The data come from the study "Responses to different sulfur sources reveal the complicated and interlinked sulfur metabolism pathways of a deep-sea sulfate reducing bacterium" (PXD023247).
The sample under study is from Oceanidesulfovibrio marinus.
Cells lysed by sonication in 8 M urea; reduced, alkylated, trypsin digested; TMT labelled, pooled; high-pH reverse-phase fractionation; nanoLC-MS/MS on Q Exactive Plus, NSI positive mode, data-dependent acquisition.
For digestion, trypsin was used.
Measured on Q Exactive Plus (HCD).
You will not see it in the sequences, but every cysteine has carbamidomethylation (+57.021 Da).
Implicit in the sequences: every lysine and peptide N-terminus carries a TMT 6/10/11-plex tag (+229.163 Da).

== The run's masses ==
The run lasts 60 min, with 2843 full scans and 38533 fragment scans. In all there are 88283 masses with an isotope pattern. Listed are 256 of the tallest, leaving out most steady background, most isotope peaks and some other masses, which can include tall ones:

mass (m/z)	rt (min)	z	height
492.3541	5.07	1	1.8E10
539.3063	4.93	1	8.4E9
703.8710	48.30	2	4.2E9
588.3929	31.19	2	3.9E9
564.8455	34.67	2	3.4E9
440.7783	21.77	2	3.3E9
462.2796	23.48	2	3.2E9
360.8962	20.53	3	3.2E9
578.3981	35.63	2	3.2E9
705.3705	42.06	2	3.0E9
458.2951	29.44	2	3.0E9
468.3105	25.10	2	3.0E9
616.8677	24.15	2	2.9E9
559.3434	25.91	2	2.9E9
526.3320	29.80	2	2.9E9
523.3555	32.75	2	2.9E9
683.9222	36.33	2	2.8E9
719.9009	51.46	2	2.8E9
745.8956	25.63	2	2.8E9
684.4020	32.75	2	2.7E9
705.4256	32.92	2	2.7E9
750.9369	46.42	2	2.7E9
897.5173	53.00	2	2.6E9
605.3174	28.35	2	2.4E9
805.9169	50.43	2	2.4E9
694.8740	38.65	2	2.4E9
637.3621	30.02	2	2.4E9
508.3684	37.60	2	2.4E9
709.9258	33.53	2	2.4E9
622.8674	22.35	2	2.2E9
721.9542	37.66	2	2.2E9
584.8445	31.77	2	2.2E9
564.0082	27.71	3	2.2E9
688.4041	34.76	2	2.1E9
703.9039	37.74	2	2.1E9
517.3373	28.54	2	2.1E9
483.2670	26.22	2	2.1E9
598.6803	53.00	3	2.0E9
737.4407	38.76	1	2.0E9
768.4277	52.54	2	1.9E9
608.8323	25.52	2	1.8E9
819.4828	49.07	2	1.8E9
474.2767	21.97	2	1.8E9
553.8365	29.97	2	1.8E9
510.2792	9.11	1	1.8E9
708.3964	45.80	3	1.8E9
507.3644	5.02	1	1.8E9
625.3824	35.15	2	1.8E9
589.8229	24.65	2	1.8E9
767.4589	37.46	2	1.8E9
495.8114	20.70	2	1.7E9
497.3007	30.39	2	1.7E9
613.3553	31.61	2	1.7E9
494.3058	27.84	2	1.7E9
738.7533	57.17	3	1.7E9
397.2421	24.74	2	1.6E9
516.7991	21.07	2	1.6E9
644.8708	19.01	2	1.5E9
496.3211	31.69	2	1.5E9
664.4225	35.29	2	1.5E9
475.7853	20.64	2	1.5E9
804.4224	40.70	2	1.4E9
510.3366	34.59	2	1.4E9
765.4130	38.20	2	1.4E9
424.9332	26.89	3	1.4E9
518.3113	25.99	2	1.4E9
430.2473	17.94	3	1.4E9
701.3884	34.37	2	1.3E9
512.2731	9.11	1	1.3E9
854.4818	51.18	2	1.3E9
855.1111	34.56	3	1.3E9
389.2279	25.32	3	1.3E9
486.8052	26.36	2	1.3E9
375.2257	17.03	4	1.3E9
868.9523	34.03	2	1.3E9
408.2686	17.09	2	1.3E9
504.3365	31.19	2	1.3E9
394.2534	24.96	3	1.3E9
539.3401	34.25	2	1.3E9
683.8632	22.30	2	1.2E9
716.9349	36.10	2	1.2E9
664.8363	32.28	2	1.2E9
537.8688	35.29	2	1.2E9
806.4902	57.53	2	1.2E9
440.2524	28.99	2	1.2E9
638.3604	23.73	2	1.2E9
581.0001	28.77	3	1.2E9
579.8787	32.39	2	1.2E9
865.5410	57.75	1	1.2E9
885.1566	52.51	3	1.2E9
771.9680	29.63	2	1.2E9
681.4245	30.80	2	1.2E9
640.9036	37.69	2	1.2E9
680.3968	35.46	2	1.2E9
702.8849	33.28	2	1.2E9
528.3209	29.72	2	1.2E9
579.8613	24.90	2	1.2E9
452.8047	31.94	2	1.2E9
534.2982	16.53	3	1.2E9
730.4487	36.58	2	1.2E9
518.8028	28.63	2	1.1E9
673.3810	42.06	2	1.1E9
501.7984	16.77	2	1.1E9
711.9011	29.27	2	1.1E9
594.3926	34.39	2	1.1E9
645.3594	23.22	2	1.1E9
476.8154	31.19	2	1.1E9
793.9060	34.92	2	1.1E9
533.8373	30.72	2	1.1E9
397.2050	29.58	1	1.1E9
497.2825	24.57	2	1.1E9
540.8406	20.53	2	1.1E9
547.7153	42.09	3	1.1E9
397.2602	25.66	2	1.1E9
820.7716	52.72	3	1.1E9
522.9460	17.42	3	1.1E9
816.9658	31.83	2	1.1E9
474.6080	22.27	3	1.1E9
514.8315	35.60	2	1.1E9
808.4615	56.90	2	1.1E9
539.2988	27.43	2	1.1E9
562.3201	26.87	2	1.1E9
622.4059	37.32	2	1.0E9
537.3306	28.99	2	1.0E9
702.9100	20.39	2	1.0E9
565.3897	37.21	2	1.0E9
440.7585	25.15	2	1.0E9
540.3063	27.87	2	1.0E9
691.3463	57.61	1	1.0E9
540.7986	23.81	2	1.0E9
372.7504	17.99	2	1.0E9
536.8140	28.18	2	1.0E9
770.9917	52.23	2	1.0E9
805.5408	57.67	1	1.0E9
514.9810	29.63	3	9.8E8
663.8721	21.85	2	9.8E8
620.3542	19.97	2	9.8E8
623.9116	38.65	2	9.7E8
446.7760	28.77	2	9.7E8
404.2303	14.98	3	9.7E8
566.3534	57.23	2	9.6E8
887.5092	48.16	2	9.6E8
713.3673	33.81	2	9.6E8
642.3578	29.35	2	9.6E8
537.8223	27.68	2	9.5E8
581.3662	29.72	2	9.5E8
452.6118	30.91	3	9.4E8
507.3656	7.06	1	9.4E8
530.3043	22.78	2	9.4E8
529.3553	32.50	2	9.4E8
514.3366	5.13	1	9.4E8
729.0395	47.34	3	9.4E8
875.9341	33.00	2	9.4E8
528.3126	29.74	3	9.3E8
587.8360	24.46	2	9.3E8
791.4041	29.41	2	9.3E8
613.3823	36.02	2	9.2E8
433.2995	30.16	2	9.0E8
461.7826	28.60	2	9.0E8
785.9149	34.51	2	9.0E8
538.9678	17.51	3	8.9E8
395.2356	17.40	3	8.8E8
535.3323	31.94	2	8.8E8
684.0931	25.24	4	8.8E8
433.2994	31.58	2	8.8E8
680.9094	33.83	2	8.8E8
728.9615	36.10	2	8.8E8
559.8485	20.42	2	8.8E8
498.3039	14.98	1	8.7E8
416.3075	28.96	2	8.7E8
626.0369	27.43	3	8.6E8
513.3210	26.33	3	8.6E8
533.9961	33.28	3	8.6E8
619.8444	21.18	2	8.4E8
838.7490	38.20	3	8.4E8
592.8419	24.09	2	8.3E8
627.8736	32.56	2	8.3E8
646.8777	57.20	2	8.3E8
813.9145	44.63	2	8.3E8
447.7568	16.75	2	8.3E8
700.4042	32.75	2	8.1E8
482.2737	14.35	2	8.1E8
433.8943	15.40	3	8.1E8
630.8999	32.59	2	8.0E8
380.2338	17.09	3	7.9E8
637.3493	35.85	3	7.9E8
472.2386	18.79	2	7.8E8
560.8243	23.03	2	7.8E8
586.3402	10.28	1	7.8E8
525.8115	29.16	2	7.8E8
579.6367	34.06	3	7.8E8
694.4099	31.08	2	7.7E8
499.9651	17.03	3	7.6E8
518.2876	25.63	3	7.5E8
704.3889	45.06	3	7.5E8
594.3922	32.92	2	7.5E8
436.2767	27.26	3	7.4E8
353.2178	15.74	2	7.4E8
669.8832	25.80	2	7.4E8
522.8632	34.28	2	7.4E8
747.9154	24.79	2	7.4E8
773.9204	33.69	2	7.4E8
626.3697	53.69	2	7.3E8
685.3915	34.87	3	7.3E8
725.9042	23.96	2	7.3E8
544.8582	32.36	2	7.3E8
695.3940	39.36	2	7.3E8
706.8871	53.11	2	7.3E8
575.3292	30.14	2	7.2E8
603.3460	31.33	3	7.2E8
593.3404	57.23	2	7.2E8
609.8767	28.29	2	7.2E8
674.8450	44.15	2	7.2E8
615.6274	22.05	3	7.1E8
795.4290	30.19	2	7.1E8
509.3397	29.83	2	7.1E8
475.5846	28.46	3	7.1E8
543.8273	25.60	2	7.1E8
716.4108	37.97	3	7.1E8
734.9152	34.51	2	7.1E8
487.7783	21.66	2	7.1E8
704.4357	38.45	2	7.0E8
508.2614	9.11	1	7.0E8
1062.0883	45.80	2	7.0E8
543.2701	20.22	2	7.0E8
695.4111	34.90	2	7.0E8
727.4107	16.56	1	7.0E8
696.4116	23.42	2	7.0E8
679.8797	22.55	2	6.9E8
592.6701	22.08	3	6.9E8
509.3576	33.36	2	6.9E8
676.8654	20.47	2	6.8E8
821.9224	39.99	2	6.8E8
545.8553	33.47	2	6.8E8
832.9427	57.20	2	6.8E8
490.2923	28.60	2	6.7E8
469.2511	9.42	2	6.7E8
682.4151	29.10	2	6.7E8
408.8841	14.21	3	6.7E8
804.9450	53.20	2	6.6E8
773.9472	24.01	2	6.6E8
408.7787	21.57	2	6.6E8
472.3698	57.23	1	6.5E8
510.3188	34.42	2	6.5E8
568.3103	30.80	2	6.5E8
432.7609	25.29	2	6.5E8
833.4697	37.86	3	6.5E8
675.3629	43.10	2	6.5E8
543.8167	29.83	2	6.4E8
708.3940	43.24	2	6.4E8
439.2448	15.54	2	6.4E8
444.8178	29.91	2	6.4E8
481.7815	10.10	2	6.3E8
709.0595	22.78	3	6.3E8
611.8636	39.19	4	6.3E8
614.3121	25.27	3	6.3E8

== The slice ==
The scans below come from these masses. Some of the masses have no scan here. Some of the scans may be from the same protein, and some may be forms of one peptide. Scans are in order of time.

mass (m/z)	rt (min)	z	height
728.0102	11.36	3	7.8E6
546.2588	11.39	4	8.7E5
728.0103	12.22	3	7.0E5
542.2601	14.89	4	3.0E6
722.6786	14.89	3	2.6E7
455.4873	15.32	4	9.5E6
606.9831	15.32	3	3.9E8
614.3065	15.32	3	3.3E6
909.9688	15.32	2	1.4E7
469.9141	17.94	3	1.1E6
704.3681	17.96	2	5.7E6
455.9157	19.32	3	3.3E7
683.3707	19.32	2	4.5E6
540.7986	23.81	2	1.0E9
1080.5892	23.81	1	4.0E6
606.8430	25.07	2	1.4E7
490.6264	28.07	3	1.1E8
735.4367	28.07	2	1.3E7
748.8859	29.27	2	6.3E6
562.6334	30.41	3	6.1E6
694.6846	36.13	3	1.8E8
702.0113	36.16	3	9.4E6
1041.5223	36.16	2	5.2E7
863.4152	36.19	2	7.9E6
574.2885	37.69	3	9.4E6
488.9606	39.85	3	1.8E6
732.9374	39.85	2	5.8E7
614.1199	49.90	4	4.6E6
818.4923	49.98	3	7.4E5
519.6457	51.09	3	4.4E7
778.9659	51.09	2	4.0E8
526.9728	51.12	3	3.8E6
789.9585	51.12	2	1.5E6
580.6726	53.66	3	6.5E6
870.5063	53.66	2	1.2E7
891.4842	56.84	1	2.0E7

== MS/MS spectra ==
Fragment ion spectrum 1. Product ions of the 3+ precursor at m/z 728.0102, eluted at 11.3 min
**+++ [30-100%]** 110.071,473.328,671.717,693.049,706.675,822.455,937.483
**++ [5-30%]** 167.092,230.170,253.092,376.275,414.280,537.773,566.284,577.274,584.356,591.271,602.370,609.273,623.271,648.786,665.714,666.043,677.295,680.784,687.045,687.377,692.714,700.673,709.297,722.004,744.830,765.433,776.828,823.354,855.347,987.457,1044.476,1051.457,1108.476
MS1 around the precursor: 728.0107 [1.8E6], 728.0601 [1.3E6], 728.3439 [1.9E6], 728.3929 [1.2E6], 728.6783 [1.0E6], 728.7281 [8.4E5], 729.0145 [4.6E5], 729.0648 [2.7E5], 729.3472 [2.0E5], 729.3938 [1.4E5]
Fragment matches:
* 376.275 = y1 +K
* 473.328 = y2 +P
* 602.370 = y3 +E
* 765.433 = y4 +Y
* 822.455 = y5 +G
* 937.483 = y6 +D
* 537.773 = y7++ +H
* 566.284 = y8++ +G
* 1051.457 = b7
* 1108.476 = b8 +G
* 623.271 = b9++ +H
* 680.784 = b10++ +D
* 709.297 = b11++ +G
* 855.347 = b13++ +YE
* 584.356 = y3-H2O
* 987.457 = b7-CH4SO
* 1044.476 = b8-CH4SO
* 706.675 = precursor-CH4SO+++
* 722.004 = precursor-H2O+++
* 253.092 = int HD
* 110.071 = imm H
* 230.170 = tag ion
ID: SM(+15.99)QSENEGHDGYEPK 0.99

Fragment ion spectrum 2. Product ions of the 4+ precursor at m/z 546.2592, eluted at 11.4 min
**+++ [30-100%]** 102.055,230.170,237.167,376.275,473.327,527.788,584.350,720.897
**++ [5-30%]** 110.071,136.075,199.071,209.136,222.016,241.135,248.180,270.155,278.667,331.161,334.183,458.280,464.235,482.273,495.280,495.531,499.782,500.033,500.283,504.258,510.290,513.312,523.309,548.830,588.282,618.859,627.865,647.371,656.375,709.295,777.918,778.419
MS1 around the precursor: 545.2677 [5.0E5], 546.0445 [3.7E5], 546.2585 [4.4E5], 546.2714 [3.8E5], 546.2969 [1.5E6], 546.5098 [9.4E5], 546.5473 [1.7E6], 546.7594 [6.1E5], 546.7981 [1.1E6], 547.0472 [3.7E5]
The same neutral mass as scan 1, at another charge and at about the same time. The peaks in common include scan 1's b11++, y1 and y2.
Fragment matches:
* 376.275 = y1 +K
* 473.327 = y2 +P
* 237.167 = y2++
* 464.235 = b2 +SM(+15.99)
* 709.295 = b11++
* 102.055 = imm E
* 110.071 = imm H
* 136.075 = imm Y
* 230.170 = tag ion
ID: SM(+15.99)QSENEGHDGYEPK 0.60

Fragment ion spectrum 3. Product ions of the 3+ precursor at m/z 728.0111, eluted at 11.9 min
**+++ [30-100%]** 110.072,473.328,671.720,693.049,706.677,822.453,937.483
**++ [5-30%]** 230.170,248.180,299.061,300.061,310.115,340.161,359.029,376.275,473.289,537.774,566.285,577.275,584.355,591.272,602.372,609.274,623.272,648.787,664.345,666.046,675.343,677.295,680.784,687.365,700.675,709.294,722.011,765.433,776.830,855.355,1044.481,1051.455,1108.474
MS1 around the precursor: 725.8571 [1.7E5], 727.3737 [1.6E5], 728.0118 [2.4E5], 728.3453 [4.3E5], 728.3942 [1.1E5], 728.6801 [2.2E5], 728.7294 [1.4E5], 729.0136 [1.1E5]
The same precursor as scan 1. Recurring here: scan 1's y1, y2, y3, y4, y5, y6, y7++ and y8++.
Fragment matches:
* 376.275 = y1 +K
* 473.328 = y2 +P
* 602.372 = y3 +E
* 765.433 = y4 +Y
* 822.453 = y5 +G
* 937.483 = y6 +D
* 537.774 = y7++ +H
* 566.285 = y8++ +G
* 1051.455 = b7
* 1108.474 = b8 +G
* 623.272 = b9++ +H
* 680.784 = b10++ +D
* 709.294 = b11++ +G
* 855.355 = b13++ +YE
* 584.355 = y3-H2O
* 1044.481 = b8-CH4SO
* 706.677 = precursor-CH4SO+++
* 722.011 = precursor-H2O+++
* 310.115 = int GHD
* 110.072 = imm H
* 230.170 = tag ion
ID: SM(+15.99)QSENEGHDGYEPK 0.99

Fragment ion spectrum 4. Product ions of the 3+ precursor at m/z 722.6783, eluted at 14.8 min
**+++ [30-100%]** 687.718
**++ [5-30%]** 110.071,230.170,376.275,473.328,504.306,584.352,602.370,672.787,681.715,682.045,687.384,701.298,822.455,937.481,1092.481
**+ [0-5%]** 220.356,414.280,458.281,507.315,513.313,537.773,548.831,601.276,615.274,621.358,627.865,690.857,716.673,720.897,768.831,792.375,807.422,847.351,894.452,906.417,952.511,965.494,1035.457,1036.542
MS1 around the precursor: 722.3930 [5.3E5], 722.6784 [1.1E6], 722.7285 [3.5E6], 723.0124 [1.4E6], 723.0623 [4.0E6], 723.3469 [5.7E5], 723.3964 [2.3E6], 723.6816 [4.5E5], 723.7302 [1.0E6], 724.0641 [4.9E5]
Compared with scan 1, the neutral mass is about 16.00 Da lighter. Recurring here: scan 1's y1, y2, y3, y5, y6 and y7++. Moved by the same mass, divided by the ion's charge: that scan's b7 to 1035.457, b8 to 1092.481, b9++ to 615.274, b10++ to 672.787, b11++ to 701.298.
Fragment matches:
* 376.275 = y1 +K
* 473.328 = y2 +P
* 602.370 = y3 +E
* 822.455 = y5 +GY
* 937.481 = y6 +D
* 537.773 = y7++ +H
* 792.375 = b5
* 906.417 = b6 +N
* 1035.457 = b7 +E
* 1092.481 = b8 +G
* 615.274 = b9++ +H
* 672.787 = b10++ +D
* 701.298 = b11++ +G
* 847.351 = b13++ +YE
* 716.673 = precursor-H2O+++
* 110.071 = imm H
* 230.170 = tag ion
ID: SMQSENEGHDGYEPK 0.99

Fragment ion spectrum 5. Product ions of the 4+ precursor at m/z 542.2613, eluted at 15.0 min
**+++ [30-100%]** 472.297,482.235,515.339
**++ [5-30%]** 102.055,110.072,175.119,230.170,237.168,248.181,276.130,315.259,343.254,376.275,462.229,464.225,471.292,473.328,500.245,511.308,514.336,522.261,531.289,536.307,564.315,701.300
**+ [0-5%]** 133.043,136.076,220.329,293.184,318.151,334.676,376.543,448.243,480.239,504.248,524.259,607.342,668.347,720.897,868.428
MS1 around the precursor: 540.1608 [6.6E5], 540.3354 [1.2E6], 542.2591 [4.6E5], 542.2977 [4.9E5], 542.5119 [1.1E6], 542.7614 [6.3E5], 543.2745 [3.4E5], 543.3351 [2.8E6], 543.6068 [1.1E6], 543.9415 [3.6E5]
Same neutral mass as scan 4, in a different charge state and at about the same time. Shared peaks include scan 4's b11++, y1 and y2.
Fragment matches:
* 376.275 = y1 +K
* 473.328 = y2 +P
* 237.168 = y2++
* 448.243 = b2 +SM
* 701.300 = b11++
* 102.055 = imm E
* 110.072 = imm H
* 136.076 = imm Y
* 230.170 = tag ion
ID: SMQSENEGHDGYEPK 0.55

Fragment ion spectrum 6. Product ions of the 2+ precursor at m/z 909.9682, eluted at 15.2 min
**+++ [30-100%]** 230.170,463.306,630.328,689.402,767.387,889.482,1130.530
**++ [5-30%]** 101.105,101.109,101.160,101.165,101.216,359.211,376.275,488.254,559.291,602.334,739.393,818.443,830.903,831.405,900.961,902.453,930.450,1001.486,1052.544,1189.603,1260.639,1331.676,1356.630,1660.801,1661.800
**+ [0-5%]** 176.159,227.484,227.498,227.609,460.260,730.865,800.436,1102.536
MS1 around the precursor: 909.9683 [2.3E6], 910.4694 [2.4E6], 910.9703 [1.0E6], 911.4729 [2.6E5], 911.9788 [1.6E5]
Fragment matches:
* 376.275 = y1 +K
* 463.306 = y2 +S
* 689.402 = y4 +PE
* 818.443 = y5 +E
* 889.482 = y6 +A
* 1052.544 = y7 +Y
* 1189.603 = y8 +H
* 1260.639 = y9 +A
* 1331.676 = y10 +A
* 730.865 = y11++ +E
* 359.211 = b1 +E
* 488.254 = b2 +E
* 559.291 = b3 +A
* 630.328 = b4 +A
* 767.387 = b5 +H
* 930.450 = b6 +Y
* 1001.486 = b7 +A
* 1130.530 = b8 +E
* 1356.630 = b10 +PE
* 800.436 = y5-H2O
* 460.260 = a2
* 602.334 = a4
* 739.393 = a5
* 902.453 = a6
* 1102.536 = a8
* 900.961 = precursor-H2O++
* 230.170 = tag ion
ID: EEAAHYAEPESK 0.99

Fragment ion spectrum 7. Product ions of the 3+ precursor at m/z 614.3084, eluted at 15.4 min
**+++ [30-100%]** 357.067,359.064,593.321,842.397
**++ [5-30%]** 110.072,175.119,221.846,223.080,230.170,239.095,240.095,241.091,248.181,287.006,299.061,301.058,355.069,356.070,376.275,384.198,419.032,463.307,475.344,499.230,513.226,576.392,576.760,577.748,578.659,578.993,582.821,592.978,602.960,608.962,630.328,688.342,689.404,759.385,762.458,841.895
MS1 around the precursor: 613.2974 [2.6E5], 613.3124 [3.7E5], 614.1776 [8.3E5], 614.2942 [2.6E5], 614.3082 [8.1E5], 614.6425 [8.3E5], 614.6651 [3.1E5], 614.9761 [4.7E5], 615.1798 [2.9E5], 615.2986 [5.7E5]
Fragment matches:
* 376.275 = y1 +K
* 463.307 = y2 +S
* 689.404 = y4 +PE
* 630.328 = b4
* 384.198 = b5++ +H
* 576.760 = b8++ +YAE(+21.98)
* 110.072 = imm H
* 230.170 = tag ion
ID: EEAAHYAEPESK with a sodium ion in place of a proton (+21.982 Da) (unlocalised) 0.40

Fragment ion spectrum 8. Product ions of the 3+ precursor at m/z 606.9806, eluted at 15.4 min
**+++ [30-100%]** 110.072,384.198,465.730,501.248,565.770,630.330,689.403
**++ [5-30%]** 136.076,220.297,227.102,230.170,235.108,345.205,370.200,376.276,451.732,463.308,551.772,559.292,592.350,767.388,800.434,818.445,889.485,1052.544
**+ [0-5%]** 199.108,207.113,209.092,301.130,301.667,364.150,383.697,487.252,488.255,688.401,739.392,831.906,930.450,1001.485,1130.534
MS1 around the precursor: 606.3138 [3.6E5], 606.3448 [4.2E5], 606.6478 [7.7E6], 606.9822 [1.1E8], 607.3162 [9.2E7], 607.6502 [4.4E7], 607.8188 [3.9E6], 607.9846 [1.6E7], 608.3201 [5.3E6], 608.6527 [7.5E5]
Same neutral mass as scan 6, in a different charge state and at about the same time. Shared peaks include scan 6's b7, b8, y1, y2, y4, y5, y6 and y7.
Fragment matches:
* 376.276 = y1 +K
* 463.308 = y2 +S
* 592.350 = y3 +E
* 689.403 = y4 +P
* 345.205 = y4++
* 818.445 = y5 +E
* 889.485 = y6 +A
* 1052.544 = y7 +Y
* 488.255 = b2 +EE
* 559.292 = b3 +A
* 630.330 = b4 +A
* 767.388 = b5 +H
* 384.198 = b5++
* 930.450 = b6 +Y
* 465.730 = b6++
* 1001.485 = b7 +A
* 501.248 = b7++
* 1130.534 = b8 +E
* 565.770 = b8++
* 800.434 = y5-H2O
* 739.392 = a5
* 199.108 = int EP-CO
* 207.113 = int YA-CO
* 209.092 = int EP-H2O
* 227.102 = int EP
* 235.108 = int YA
* 301.130 = int HY
* 364.150 = int YAE
* 110.072 = imm H
* 136.076 = imm Y
* 230.170 = tag ion
ID: EEAAHYAEPESK 0.99

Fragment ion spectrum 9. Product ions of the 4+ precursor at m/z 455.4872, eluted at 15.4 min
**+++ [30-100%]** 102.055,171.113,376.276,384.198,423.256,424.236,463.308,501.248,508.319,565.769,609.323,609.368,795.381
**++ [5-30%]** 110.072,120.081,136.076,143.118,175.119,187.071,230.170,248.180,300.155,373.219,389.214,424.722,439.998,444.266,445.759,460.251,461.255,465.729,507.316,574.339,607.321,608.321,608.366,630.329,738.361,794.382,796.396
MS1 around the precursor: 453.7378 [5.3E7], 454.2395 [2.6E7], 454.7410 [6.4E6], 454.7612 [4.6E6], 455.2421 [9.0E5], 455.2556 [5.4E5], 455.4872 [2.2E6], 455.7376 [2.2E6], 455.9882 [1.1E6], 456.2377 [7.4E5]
The same neutral mass as scan 8, in a different charge state and at about the same time. The peaks in common include scan 8's b4, b5++, b6++, b7++, b8++, y1 and y2.
Fragment matches:
* 376.276 = y1 +K
* 463.308 = y2 +S
* 630.329 = b4
* 384.198 = b5++ +H
* 465.729 = b6++ +Y
* 501.248 = b7++ +A
* 565.769 = b8++ +E
* 574.339 = y3-H2O
* 102.055 = imm E
* 110.072 = imm H
* 136.076 = imm Y
* 230.170 = tag ion
ID: EEAAHYAEPESK 0.99

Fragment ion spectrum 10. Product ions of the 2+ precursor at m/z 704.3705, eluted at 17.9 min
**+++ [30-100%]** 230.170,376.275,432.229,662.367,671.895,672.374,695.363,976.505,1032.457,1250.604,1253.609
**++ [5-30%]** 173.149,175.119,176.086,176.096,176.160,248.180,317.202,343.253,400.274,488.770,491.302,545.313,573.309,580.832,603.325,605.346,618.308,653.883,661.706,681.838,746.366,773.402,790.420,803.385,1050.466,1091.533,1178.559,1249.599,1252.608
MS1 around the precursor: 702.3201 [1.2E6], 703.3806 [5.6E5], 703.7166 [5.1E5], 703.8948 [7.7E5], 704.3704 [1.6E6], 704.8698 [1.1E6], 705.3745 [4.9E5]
Fragment matches:
* 376.275 = y1 +K
* 491.302 = y2 +D
* 605.346 = y4 +GG
* 662.367 = y5 +G
* 790.420 = y6 +Q
* 976.505 = y7 +W
* 1091.533 = y8 +D
* 317.202 = b1 +S
* 432.229 = b2 +D
* 618.308 = b3 +W
* 746.366 = b4 +Q
* 803.385 = b5 +G
* 1032.457 = b8 +GGD
* 773.402 = y6-NH3
* 695.363 = precursor-H2O++
* 230.170 = tag ion
ID: SDWQGGGDK 0.99

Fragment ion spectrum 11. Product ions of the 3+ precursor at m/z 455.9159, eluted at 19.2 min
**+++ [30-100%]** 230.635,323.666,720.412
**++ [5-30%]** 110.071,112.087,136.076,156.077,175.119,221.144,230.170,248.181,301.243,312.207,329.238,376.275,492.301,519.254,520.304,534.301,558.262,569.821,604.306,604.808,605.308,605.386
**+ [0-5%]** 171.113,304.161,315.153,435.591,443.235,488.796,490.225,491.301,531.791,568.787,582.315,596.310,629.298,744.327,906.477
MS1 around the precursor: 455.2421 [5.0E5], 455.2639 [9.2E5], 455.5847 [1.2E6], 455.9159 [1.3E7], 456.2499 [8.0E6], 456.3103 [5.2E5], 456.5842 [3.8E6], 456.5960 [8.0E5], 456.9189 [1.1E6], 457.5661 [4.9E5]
Fragment matches:
* 175.119 = y1 +R
* 304.161 = y2 +E
* 230.635 = y3++ +R
* 323.666 = y5++ +AD
* 519.254 = y8++ +YLD
* 329.238 = b1 +V
* 492.301 = b2 +Y
* 605.386 = b3 +L
* 720.412 = b4 +D
* 906.477 = b6 +AD
* 531.791 = b7++ +R
* 596.310 = b8++ +E
* 443.235 = y3-NH3
* 558.262 = y4-NH3
* 629.298 = y5-NH3
* 315.153 = y5-NH3++
* 744.327 = y6-NH3
* 301.243 = a1
* 112.087 = imm R-NH3
* 136.076 = imm Y
* 230.170 = tag ion
ID: VYLDADRER 0.99

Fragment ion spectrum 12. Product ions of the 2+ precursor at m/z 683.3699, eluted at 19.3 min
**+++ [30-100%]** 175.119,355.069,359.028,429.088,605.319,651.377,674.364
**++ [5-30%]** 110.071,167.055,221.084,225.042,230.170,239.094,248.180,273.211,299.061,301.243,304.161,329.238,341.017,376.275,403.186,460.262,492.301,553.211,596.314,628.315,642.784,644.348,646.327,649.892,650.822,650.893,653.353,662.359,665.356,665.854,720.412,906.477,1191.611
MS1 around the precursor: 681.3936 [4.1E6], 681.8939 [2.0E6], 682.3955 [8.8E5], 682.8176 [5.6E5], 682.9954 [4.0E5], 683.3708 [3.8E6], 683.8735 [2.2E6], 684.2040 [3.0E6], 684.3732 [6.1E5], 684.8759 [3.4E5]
The same neutral mass as scan 11, at another charge and at about the same time. Shared peaks include that scan's b1, b2, b4, b6, b8++, y1 and y2.
Fragment matches:
* 175.119 = y1 +R
* 304.161 = y2 +E
* 460.262 = y3 +R
* 646.327 = y5 +AD
* 329.238 = b1 +V
* 492.301 = b2 +Y
* 720.412 = b4 +LD
* 906.477 = b6 +AD
* 1191.611 = b8 +RE
* 596.314 = b8++
* 628.315 = y5-H2O
* 301.243 = a1
* 674.364 = precursor-H2O++
* 230.170 = tag ion
ID: VYLDADRER 0.99

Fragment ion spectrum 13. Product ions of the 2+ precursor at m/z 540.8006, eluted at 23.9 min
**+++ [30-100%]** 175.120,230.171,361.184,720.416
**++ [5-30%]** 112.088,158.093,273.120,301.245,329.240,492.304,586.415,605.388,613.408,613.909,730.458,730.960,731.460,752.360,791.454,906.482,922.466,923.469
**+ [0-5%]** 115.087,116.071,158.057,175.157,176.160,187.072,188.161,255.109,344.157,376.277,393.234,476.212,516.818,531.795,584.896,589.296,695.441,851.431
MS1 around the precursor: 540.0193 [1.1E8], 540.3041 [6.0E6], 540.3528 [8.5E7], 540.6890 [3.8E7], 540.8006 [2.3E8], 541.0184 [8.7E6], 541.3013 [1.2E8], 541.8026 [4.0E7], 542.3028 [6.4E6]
Relative to scan 12, the neutral mass is about 285.14 Da lighter. Shared peaks include scan 12's b1, b2, b4, b6 and y1. Moved by the same mass: that scan's y5 to 361.184 (y3 here).
Fragment matches:
* 175.120 = y1 +R
* 361.184 = y3 +AD
* 476.212 = y4 +D
* 589.296 = y5 +L
* 752.360 = y6 +Y
* 329.240 = b1 +V
* 492.304 = b2 +Y
* 605.388 = b3 +L
* 720.416 = b4 +D
* 791.454 = b5 +A
* 906.482 = b6 +D
* 158.093 = y1-NH3
* 273.120 = y2-NH3
* 344.157 = y3-NH3
* 301.245 = a1
* 531.795 = precursor-H2O++
* 187.072 = int DA
* 112.088 = imm R-NH3
* 230.171 = tag ion
ID: VYLDADR 0.99

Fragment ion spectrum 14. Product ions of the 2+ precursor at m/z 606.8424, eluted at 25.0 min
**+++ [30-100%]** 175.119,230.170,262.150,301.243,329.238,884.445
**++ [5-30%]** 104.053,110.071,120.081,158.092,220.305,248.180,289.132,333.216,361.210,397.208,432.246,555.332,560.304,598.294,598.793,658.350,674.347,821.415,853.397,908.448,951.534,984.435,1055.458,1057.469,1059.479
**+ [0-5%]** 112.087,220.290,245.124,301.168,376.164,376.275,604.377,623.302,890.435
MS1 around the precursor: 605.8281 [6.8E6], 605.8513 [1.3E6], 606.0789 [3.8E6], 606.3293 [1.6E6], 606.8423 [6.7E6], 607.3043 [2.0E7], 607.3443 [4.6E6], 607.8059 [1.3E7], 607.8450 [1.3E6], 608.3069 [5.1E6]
Fragment matches:
* 175.119 = y1 +R
* 262.150 = y2 +S
* 658.350 = y6
* 884.445 = y8 +PE
* 329.238 = b1 +V
* 555.332 = b3 +PE
* 951.534 = b7
* 158.092 = y1-NH3
* 245.124 = y2-NH3
* 301.243 = a1
* 397.208 = int PALD
* 623.302 = int PEPALD
* 112.087 = imm R-NH3
* 230.170 = tag ion
ID: VPEPALDSR 0.98
Looks chimeric with: MAQNFSMR [z=2] - b2 432.246, b3 560.304, b4 674.347, b5 821.415, y7 853.397, b6 908.448

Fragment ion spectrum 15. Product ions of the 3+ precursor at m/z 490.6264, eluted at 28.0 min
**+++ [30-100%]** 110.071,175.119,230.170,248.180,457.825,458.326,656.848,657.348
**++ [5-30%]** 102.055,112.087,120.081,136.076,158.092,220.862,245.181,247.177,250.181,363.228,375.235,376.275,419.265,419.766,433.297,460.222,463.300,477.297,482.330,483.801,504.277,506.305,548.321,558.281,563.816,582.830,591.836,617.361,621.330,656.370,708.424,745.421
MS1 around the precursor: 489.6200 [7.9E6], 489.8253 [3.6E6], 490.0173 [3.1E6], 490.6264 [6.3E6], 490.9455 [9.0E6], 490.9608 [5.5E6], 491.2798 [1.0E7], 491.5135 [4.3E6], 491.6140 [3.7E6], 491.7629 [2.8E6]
Fragment matches:
* 175.119 = y1 +R
* 375.235 = y3 +SL
* 504.277 = y4 +E
* 617.361 = y5 +L
* 745.421 = y6 +Q
* 250.181 = b2++ +IR
* 363.228 = b4++ +PE
* 483.801 = b6++ +QL
* 548.321 = b7++ +E
* 591.836 = b8++ +S
* 158.092 = y1-NH3
* 482.330 = b2-NH3
* 708.424 = b4-NH3
* 582.830 = b8-H2O++
* 102.055 = imm E
* 112.087 = imm R-NH3
* 230.170 = tag ion
ID: IRPEQLESLR 0.99

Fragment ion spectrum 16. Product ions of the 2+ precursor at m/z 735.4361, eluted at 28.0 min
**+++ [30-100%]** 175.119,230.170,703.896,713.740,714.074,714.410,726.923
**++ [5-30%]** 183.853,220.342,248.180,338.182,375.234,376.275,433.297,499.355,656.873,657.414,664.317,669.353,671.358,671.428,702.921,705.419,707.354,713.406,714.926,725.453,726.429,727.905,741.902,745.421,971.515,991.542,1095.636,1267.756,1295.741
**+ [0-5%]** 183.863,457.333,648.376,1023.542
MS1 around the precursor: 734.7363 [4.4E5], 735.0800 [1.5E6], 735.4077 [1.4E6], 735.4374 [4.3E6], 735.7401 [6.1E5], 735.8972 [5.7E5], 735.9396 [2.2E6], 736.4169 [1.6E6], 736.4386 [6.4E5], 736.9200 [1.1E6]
The same neutral mass as scan 15, at another charge and at about the same time. Shared peaks include scan 15's y1, y3 and y6.
Fragment matches:
* 175.119 = y1 +R
* 375.234 = y3 +SL
* 745.421 = y6 +QLE
* 971.515 = y8 +PE
* 499.355 = b2 +IR
* 725.453 = b4 +PE
* 1095.636 = b7 +QLE
* 1295.741 = b9 +SL
* 648.376 = b9++
* 1267.756 = a9
* 726.429 = precursor-H2O++
* 726.923 = precursor-NH3++
* 230.170 = tag ion
ID: IRPEQLESLR 0.90

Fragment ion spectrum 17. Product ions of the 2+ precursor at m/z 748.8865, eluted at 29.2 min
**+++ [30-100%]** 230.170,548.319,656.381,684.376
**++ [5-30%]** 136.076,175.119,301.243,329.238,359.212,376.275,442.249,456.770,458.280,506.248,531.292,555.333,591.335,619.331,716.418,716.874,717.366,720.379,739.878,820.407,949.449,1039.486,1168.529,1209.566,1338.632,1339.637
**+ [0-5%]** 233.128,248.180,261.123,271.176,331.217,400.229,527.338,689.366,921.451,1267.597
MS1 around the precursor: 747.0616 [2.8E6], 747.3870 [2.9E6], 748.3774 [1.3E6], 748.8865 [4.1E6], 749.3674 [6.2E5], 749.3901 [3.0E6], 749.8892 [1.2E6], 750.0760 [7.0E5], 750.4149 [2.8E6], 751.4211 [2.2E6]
Fragment matches:
* 175.119 = y1 +R
* 548.319 = y4 +PYI
* 1039.486 = y9
* 1168.529 = y10 +E
* 329.238 = b1 +V
* 458.280 = b2 +E
* 689.366 = b5 +GSS
* 820.407 = b6 +M
* 949.449 = b7 +E
* 1209.566 = b9 +PY
* 271.176 = y2-NH3
* 531.292 = y4-NH3
* 301.243 = a1
* 921.451 = a7
* 739.878 = precursor-H2O++
* 136.076 = imm Y
* 230.170 = tag ion
ID: VEGSSMEPYIR 0.99

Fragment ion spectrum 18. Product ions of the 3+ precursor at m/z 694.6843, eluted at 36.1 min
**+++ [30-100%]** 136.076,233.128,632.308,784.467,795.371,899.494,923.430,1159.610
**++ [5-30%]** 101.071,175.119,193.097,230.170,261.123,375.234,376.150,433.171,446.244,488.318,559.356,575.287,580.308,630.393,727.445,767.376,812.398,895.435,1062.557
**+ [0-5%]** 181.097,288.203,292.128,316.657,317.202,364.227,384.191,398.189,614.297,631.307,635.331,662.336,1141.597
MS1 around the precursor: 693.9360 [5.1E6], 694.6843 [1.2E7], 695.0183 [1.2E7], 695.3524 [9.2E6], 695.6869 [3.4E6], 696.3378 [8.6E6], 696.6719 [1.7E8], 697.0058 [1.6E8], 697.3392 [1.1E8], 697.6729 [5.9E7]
Fragment matches:
* 175.119 = y1 +R
* 288.203 = y2 +L
* 375.234 = y3 +S
* 488.318 = y4 +L
* 559.356 = y5 +A
* 630.393 = y6 +A
* 727.445 = y7 +P
* 364.227 = y7++
* 784.467 = y8 +G
* 899.494 = y9 +D
* 1062.557 = y10 +Y
* 1159.610 = y11 +P
* 580.308 = y11++
* 317.202 = b1 +S
* 446.244 = b2 +E
* 575.287 = b3 +E
* 632.308 = b4 +G
* 795.371 = b5 +Y
* 923.430 = b6 +Q
* 1141.597 = y11-H2O
* 635.331 = y12-H2O++
* 614.297 = b4-H2O
* 767.376 = a5
* 895.435 = a6
* 233.128 = int PY-CO
* 261.123 = int PY
* 292.128 = int YQ
* 376.150 = int PYD
* 433.171 = int PYDG
* 101.071 = imm Q
* 136.076 = imm Y
* 230.170 = tag ion
ID: SEEGYQPYDGPAALSLR 0.99

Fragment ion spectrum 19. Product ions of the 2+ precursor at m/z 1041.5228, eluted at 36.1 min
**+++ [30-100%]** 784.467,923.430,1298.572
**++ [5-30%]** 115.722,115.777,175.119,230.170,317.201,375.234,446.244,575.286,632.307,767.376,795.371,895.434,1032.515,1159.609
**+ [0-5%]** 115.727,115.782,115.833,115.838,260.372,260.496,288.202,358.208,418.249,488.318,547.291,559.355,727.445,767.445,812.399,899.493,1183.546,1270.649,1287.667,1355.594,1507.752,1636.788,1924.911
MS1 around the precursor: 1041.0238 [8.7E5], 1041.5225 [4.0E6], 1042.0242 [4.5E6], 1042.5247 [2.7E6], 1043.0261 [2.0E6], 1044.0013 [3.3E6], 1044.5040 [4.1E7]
The same neutral mass as scan 18, at another charge and at about the same time. The peaks in common include that scan's y2, y3, y4, y5, y7, y8, y9 and y11.
Fragment matches:
* 175.119 = y1 +R
* 288.202 = y2 +L
* 375.234 = y3 +S
* 488.318 = y4 +L
* 559.355 = y5 +A
* 727.445 = y7 +PA
* 784.467 = y8 +G
* 899.493 = y9 +D
* 1159.609 = y11 +PY
* 1287.667 = y12 +Q
* 1507.752 = y14 +GY
* 1636.788 = y15 +E
* 317.201 = b1 +S
* 446.244 = b2 +E
* 575.286 = b3 +E
* 632.307 = b4 +G
* 795.371 = b5 +Y
* 923.430 = b6 +Q
* 1183.546 = b8 +PY
* 1298.572 = b9 +D
* 1355.594 = b10 +G
* 358.208 = y3-NH3
* 767.445 = y8-NH3
* 1270.649 = y12-NH3
* 418.249 = a2
* 547.291 = a3
* 767.376 = a5
* 895.434 = a6
* 1032.515 = precursor-H2O++
* 230.170 = tag ion
ID: SEEGYQPYDGPAALSLR 0.99

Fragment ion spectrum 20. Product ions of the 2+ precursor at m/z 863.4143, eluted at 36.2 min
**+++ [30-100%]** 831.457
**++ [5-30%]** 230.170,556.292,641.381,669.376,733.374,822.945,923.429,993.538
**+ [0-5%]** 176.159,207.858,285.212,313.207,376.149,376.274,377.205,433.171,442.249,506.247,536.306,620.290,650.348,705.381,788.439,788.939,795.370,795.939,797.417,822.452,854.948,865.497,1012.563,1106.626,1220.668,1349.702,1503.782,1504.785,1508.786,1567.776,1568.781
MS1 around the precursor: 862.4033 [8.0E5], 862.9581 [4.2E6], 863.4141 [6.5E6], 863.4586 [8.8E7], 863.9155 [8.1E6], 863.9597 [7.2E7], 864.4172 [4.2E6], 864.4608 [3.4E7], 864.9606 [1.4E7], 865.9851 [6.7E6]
Fragment matches:
* 795.370 = b5
* 923.429 = b6 +Q
* 230.170 = tag ion
ID: SEEGYQPYDGPAAL 0.60

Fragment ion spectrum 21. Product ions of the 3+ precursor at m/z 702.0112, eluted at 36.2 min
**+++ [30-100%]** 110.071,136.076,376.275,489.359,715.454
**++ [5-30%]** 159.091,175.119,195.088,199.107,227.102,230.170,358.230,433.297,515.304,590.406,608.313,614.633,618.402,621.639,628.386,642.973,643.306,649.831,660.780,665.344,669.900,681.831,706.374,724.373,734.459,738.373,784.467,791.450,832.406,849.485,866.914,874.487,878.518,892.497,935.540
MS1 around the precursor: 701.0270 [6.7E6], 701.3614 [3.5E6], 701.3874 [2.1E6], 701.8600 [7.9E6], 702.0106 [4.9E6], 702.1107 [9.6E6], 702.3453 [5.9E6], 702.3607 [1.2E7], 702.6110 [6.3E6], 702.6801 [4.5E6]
Fragment matches:
* 175.119 = y1 +R
* 784.467 = y8
* 136.076 = imm Y
* 230.170 = tag ion
ID: SEEGYQPYDGPAALSLR with a sodium ion in place of a proton (+21.982 Da) (unlocalised) 0.40

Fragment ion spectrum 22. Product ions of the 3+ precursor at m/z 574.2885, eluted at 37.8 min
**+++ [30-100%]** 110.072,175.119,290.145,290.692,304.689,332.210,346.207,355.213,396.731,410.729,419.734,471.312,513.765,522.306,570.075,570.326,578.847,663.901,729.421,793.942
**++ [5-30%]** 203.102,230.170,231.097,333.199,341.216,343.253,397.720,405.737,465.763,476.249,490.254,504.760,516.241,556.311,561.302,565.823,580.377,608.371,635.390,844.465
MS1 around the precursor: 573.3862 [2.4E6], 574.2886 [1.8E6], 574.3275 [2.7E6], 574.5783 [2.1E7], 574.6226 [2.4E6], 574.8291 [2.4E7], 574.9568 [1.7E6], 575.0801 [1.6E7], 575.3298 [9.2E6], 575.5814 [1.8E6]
Fragment matches:
* 175.119 = y1 +R
* 343.253 = b1 +L
* 476.249 = b7++
* 504.760 = b8++ +G
* 110.072 = imm H
* 230.170 = tag ion
ID: LGLDADHGDFFER 0.30

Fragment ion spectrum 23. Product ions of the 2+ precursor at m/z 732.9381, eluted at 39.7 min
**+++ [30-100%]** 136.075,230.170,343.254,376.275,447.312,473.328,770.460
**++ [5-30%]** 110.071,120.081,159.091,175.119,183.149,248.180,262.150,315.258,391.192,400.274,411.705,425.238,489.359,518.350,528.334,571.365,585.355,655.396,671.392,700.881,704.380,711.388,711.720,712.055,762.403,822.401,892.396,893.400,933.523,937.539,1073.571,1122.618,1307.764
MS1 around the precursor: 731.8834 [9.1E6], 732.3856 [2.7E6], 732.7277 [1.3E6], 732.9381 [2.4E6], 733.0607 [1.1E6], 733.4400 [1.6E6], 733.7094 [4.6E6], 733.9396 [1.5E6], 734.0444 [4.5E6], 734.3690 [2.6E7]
Fragment matches:
* 376.275 = y1 +K
* 489.359 = y2 +L
* 937.539 = y6
* 1122.618 = y8 +GQ
* 343.254 = b1 +L
* 400.274 = b2 +G
* 528.334 = b3 +Q
* 585.355 = b4 +G
* 315.258 = a1
* 136.075 = imm Y
* 230.170 = tag ion
ID: LGQGPMYLK 0.99
Looks chimeric with: QIEAVYLDEM(+15.99)CEPK [z=3] - y2 473.328, b4 671.392, y4 762.403, b5 770.460, b6 933.523

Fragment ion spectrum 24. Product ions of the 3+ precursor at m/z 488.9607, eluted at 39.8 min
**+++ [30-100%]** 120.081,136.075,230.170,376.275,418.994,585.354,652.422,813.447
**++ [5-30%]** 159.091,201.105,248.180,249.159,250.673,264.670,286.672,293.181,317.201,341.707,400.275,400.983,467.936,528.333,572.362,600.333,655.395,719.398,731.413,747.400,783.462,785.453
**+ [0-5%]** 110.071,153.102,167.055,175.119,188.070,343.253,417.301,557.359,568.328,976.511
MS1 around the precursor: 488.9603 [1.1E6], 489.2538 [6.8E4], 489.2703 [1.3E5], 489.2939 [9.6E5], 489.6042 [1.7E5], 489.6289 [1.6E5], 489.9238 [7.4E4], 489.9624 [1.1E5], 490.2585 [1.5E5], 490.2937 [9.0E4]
Same neutral mass as scan 23, in a different charge state and at about the same time. The peaks in common include that scan's b1, b2, b3, b4 and y1.
Fragment matches:
* 376.275 = y1 +K
* 652.422 = y3 +YL
* 783.462 = y4 +M
* 343.253 = b1 +L
* 400.275 = b2 +G
* 528.333 = b3 +Q
* 585.354 = b4 +G
* 813.447 = b6 +PM
* 976.511 = b7 +Y
* 568.328 = b4-NH3
* 557.359 = a4
* 785.453 = a6
* 136.075 = imm Y
* 230.170 = tag ion
ID: LGQGPMYLK 0.99

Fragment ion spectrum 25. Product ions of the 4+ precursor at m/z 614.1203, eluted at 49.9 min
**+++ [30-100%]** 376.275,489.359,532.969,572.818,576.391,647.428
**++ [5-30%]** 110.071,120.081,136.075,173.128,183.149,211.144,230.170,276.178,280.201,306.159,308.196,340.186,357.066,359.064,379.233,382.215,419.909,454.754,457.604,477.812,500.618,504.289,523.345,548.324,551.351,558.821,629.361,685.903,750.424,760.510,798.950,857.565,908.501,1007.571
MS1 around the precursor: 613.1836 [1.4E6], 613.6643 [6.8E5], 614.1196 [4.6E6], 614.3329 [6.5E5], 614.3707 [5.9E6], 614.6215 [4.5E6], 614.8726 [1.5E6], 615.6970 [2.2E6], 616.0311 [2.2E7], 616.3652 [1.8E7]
Fragment matches:
* 376.275 = y1 +K
* 489.359 = y2 +L
* 576.391 = y3 +S
* 647.428 = y4 +A
* 760.510 = y5 +L
* 857.565 = y6 +P
* 477.812 = y7++ +P
* 551.351 = b3 +ALH
* 276.178 = b3++
* 908.501 = b6 +IED
* 454.754 = b6++
* 1007.571 = b7 +V
* 504.289 = b7++
* 572.818 = b8++ +H
* 382.215 = b8+++
* 629.361 = b9++ +I
* 419.909 = b9+++
* 685.903 = b10++ +L
* 457.604 = b10+++
* 750.424 = b11++ +E
* 500.618 = b11+++
* 798.950 = b12++ +P
* 532.969 = b12+++
* 183.149 = int PL-CO
* 211.144 = int PL
* 308.196 = int PPL
* 340.186 = int LEP
* 379.233 = int PPLA
* 110.071 = imm H
* 230.170 = tag ion
ID: ALHIEDVHILEPPLASLK 0.99

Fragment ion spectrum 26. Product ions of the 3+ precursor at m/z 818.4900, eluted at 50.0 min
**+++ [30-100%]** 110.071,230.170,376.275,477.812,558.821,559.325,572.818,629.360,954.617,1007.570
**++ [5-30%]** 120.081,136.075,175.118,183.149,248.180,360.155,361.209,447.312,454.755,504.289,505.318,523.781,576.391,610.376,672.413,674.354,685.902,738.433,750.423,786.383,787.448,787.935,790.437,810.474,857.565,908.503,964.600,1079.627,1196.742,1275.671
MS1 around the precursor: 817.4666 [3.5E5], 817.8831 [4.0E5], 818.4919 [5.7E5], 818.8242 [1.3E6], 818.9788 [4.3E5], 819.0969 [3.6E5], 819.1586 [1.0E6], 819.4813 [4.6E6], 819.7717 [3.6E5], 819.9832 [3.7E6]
The same neutral mass as scan 25, at another charge and at about the same time. The peaks in common include scan 25's b8++, b9++, b10++, b11++, y1, y3, y6 and y7++.
Fragment matches:
* 376.275 = y1 +K
* 576.391 = y3 +SL
* 857.565 = y6 +PLA
* 954.617 = y7 +P
* 477.812 = y7++
* 1196.742 = y9 +LE
* 908.503 = b6
* 454.755 = b6++
* 1007.570 = b7 +V
* 504.289 = b7++
* 572.818 = b8++ +H
* 629.360 = b9++ +I
* 685.902 = b10++ +L
* 750.423 = b11++ +E
* 110.071 = imm H
* 230.170 = tag ion
ID: ALHIEDVHILEPPLASLK 0.99
Looks chimeric with: TLDDLIQYAK [z=2] - y2 447.312, b3 559.325, y3 610.376, b4 674.354, y4 738.433, y6 964.600, y7 1079.627

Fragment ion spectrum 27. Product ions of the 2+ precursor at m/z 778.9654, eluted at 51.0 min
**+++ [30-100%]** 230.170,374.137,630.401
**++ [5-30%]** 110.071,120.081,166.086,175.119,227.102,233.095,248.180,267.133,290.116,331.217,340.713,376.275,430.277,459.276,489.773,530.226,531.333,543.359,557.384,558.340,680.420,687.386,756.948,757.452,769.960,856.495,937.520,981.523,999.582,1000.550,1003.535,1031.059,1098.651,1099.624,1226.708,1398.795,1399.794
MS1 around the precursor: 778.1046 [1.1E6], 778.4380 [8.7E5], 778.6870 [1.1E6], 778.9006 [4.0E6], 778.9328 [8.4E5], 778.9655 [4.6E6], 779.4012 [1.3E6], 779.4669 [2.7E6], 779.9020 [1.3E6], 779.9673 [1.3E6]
Fragment matches:
* 175.119 = y1 +R
* 757.452 = y7
* 999.582 = y9 +EL
* 1098.651 = y10 +V
* 1226.708 = y11 +Q
* 331.217 = b1 +T
* 459.276 = b2 +Q
* 558.340 = b3 +V
* 687.386 = b4 +E
* 1000.550 = b7 +LAE
* 1099.624 = b8 +V
* 769.960 = precursor-H2O++
* 230.170 = tag ion
ID: TQVELAEVLGIR 0.99

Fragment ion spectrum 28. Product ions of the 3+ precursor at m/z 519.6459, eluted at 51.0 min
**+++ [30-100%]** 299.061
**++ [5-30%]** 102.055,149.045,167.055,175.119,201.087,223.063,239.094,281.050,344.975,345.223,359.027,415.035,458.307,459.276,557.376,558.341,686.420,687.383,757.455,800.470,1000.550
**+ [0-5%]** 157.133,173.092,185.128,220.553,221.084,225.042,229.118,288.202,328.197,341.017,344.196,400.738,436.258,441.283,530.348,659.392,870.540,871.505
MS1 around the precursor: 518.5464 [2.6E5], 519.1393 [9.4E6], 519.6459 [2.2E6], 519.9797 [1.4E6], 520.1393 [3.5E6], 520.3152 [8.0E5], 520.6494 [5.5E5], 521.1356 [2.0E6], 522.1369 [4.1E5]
Same neutral mass as scan 27, in a different charge state and at about the same time. Shared peaks include scan 27's b2, b3, b4, b7, y1 and y7.
Fragment matches:
* 175.119 = y1 +R
* 288.202 = y2 +I
* 345.223 = y3 +G
* 458.307 = y4 +L
* 557.376 = y5 +V
* 686.420 = y6 +E
* 757.455 = y7 +A
* 870.540 = y8 +L
* 459.276 = b2 +TQ
* 558.341 = b3 +V
* 687.383 = b4 +E
* 800.470 = b5 +L
* 871.505 = b6 +A
* 1000.550 = b7 +E
* 328.197 = y3-NH3
* 441.283 = y4-NH3
* 530.348 = a3
* 659.392 = a4
* 102.055 = imm E
ID: TQVELAEVLGIR 0.99

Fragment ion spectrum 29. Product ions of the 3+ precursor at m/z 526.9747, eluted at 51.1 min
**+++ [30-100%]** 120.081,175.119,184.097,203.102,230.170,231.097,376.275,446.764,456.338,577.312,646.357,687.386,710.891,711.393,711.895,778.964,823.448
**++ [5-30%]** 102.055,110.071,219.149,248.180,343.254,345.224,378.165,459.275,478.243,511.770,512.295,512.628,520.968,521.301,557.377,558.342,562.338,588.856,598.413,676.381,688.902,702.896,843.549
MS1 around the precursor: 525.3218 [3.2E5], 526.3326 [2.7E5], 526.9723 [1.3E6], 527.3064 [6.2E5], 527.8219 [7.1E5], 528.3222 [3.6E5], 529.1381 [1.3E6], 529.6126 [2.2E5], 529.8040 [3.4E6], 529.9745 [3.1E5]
Relative to scan 27, this peptide measures about 21.99 Da heavier. Recurring here: scan 27's b2, b3, b4 and y1.
Fragment matches:
* 175.119 = y1 +R
* 345.224 = y3 +GI
* 557.377 = y5 +VL
* 446.764 = y8++ +LAE(+21.98)
* 459.275 = b2 +TQ
* 558.342 = b3 +V
* 687.386 = b4 +E
* 520.968 = precursor-H2O+++
* 521.301 = precursor-NH3+++
* 102.055 = imm E
* 230.170 = tag ion
ID: TQVELAEVLGIR with a sodium ion in place of a proton (+21.982 Da) (unlocalised) 0.90

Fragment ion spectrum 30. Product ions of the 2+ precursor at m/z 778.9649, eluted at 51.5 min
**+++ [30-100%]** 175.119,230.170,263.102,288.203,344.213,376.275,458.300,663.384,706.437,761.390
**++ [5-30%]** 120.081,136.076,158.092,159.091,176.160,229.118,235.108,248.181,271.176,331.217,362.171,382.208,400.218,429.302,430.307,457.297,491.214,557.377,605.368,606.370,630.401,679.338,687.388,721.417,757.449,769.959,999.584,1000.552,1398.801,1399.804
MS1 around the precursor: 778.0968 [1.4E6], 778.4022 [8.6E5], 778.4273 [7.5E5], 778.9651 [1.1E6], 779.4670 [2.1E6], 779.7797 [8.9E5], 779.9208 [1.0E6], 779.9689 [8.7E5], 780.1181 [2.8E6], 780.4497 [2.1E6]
The same neutral mass as scan 28, in a different charge state and at about the same time. Recurring here: that scan's b4, b7, y1, y2, y5 and y7.
Fragment matches:
* 175.119 = y1 +R
* 288.203 = y2 +I
* 557.377 = y5 +VLG
* 757.449 = y7 +AE
* 999.584 = y9 +EL
* 331.217 = b1 +T
* 687.388 = b4 +QVE
* 1000.552 = b7 +LAE
* 158.092 = y1-NH3
* 271.176 = y2-NH3
* 769.959 = precursor-H2O++
* 230.170 = tag ion
ID: TQVELAEVLGIR 0.99

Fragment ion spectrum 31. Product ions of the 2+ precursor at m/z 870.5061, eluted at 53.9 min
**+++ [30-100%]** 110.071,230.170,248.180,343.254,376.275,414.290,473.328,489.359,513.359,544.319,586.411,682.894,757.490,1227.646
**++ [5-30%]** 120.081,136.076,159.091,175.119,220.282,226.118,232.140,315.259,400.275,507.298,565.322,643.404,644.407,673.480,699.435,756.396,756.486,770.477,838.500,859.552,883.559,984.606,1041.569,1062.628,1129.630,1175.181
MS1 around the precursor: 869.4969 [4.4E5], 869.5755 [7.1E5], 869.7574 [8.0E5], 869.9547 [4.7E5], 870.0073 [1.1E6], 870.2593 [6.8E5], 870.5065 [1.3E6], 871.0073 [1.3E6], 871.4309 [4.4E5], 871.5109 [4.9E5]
Fragment matches:
* 175.119 = y1 +R
* 232.140 = y2 +G
* 544.319 = y6
* 756.396 = y8 +PD
* 1041.569 = y11 +ALT
* 1227.646 = y12 +W
* 343.254 = b1 +L
* 414.290 = b2 +A
* 513.359 = b3 +V
* 699.435 = b4 +W
* 770.477 = b5 +A
* 883.559 = b6 +L
* 984.606 = b7 +T
* 315.259 = a1
* 159.091 = imm W
* 230.170 = tag ion
ID: LAVWALTPDGAALGR 0.99

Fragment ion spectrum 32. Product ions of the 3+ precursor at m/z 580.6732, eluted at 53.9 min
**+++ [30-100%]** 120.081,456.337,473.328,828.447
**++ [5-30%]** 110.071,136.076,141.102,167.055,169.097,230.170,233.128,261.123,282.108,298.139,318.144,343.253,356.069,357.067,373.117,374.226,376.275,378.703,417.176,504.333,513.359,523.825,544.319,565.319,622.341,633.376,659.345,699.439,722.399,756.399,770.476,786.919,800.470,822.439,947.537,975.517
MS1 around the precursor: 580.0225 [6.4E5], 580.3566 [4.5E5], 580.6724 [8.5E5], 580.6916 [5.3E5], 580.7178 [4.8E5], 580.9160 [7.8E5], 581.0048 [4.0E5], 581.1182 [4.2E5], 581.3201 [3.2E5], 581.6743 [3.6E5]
The same neutral mass as scan 31, in a different charge state and at about the same time. Recurring here: scan 31's b1, b3, b4, b5, y6 and y8.
Fragment matches:
* 544.319 = y6
* 659.345 = y7 +D
* 756.399 = y8 +P
* 378.703 = y8++
* 343.253 = b1 +L
* 513.359 = b3 +AV
* 699.439 = b4 +W
* 770.476 = b5 +A
* 230.170 = tag ion
ID: LAVWALTPDGAALGR 0.90

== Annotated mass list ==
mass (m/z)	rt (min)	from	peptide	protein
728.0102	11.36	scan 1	SM(+15.99)QSENEGHDGYEPK	Helix-turn-helix transcriptional regulator (A0A6P1ZLK0)
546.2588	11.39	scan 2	SM(+15.99)QSENEGHDGYEPK (uncertain)	Helix-turn-helix transcriptional regulator (A0A6P1ZLK0), if the peptide is right
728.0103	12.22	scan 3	SM(+15.99)QSENEGHDGYEPK	Helix-turn-helix transcriptional regulator (A0A6P1ZLK0)
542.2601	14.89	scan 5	SMQSENEGHDGYEPK (uncertain)	Helix-turn-helix transcriptional regulator (A0A6P1ZLK0), if the peptide is right
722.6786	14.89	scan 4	SMQSENEGHDGYEPK	Helix-turn-helix transcriptional regulator (A0A6P1ZLK0)
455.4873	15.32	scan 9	EEAAHYAEPESK	Helix-turn-helix transcriptional regulator (A0A6P1ZLK0)
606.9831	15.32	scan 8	EEAAHYAEPESK	Helix-turn-helix transcriptional regulator (A0A6P1ZLK0)
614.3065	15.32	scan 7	EEAAHYAEPESK with a sodium ion in place of a proton (+21.982 Da) (unlocalised) (only a guess)	Helix-turn-helix transcriptional regulator (A0A6P1ZLK0), if the peptide is right
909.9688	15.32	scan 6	EEAAHYAEPESK	Helix-turn-helix transcriptional regulator (A0A6P1ZLK0)
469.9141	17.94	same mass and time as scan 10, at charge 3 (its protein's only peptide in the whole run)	SDWQGGGDK	Polysaccharide deacetylase family protein (A0A6P1ZD07) (rests on one peptide)
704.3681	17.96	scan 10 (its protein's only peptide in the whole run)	SDWQGGGDK	Polysaccharide deacetylase family protein (A0A6P1ZD07) (rests on one peptide)
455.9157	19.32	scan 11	VYLDADRER	Helix-turn-helix transcriptional regulator (A0A6P1ZLK0)
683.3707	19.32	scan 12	VYLDADRER	Helix-turn-helix transcriptional regulator (A0A6P1ZLK0)
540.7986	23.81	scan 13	VYLDADR	Helix-turn-helix transcriptional regulator (A0A6P1ZLK0)
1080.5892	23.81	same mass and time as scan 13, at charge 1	VYLDADR	Helix-turn-helix transcriptional regulator (A0A6P1ZLK0)
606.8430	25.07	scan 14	VPEPALDSR	Solute-binding protein family 3/N-terminal domain-containing protein (A0ABX6NF66)
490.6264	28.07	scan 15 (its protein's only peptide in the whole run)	IRPEQLESLR	Uncharacterized protein (A0A6P1ZHZ6) (rests on one peptide)
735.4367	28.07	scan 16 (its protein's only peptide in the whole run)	IRPEQLESLR	Uncharacterized protein (A0A6P1ZHZ6) (rests on one peptide)
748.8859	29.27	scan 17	VEGSSMEPYIR	Helix-turn-helix transcriptional regulator (A0A6P1ZLK0)
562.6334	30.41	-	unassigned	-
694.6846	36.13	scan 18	SEEGYQPYDGPAALSLR	Helix-turn-helix transcriptional regulator (A0A6P1ZLK0)
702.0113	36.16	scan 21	SEEGYQPYDGPAALSLR and a sodium ion in place of a proton (+21.982 Da), position not fixed by the fragments (only a guess)	Helix-turn-helix transcriptional regulator (A0A6P1ZLK0), if the peptide is right
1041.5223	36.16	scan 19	SEEGYQPYDGPAALSLR	Helix-turn-helix transcriptional regulator (A0A6P1ZLK0)
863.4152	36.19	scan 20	SEEGYQPYDGPAAL (uncertain)	Helix-turn-helix transcriptional regulator (A0A6P1ZLK0), if the peptide is right
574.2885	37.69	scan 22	LGLDADHGDFFER (only a guess)	Cobalamin biosynthesis protein CbiG (A0A6P1ZE18), if the peptide is right
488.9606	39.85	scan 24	LGQGPMYLK	Helix-turn-helix transcriptional regulator (A0A6P1ZLK0)
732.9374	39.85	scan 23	LGQGPMYLK	Helix-turn-helix transcriptional regulator (A0A6P1ZLK0)
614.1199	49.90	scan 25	ALHIEDVHILEPPLASLK	Solute-binding protein family 3/N-terminal domain-containing protein (A0ABX6NF66)
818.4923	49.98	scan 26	ALHIEDVHILEPPLASLK	Solute-binding protein family 3/N-terminal domain-containing protein (A0ABX6NF66)
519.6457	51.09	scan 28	TQVELAEVLGIR	Helix-turn-helix transcriptional regulator (A0A6P1ZLK0)
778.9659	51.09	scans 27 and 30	TQVELAEVLGIR	Helix-turn-helix transcriptional regulator (A0A6P1ZLK0)
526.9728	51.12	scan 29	TQVELAEVLGIR + a sodium ion in place of a proton (+21.982 Da) (site open)	Helix-turn-helix transcriptional regulator (A0A6P1ZLK0)
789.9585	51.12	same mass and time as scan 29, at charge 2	TQVELAEVLGIR with a sodium ion in place of a proton (+21.982 Da); the site is not settled	Helix-turn-helix transcriptional regulator (A0A6P1ZLK0)
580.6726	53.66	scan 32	LAVWALTPDGAALGR	Cobalamin biosynthesis protein CbiG (A0A6P1ZE18)
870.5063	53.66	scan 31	LAVWALTPDGAALGR	Cobalamin biosynthesis protein CbiG (A0A6P1ZE18)
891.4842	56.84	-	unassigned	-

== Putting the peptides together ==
- Scans 1, 3, 4, 6, 8, 9, 11, 12, 13, 17, 18, 19, 23, 24, 27, 28, 29 and 30: 8 peptides of Helix-turn-helix transcriptional regulator (DQK91_01655, A0A6P1ZLK0). These scans cover residues 19-30, 64-101, 109-123, 144-154 and 188-196 of its 231 residues. Scans 2, 5, 7, 20 and 21 may belong here too.
- Scans 14, 25 and 26: 2 peptides of Solute-binding protein family 3/N-terminal domain-containing protein (E8L03_10025, A0ABX6NF66). These scans cover residues 88-96 and 173-190 of its 233 residues.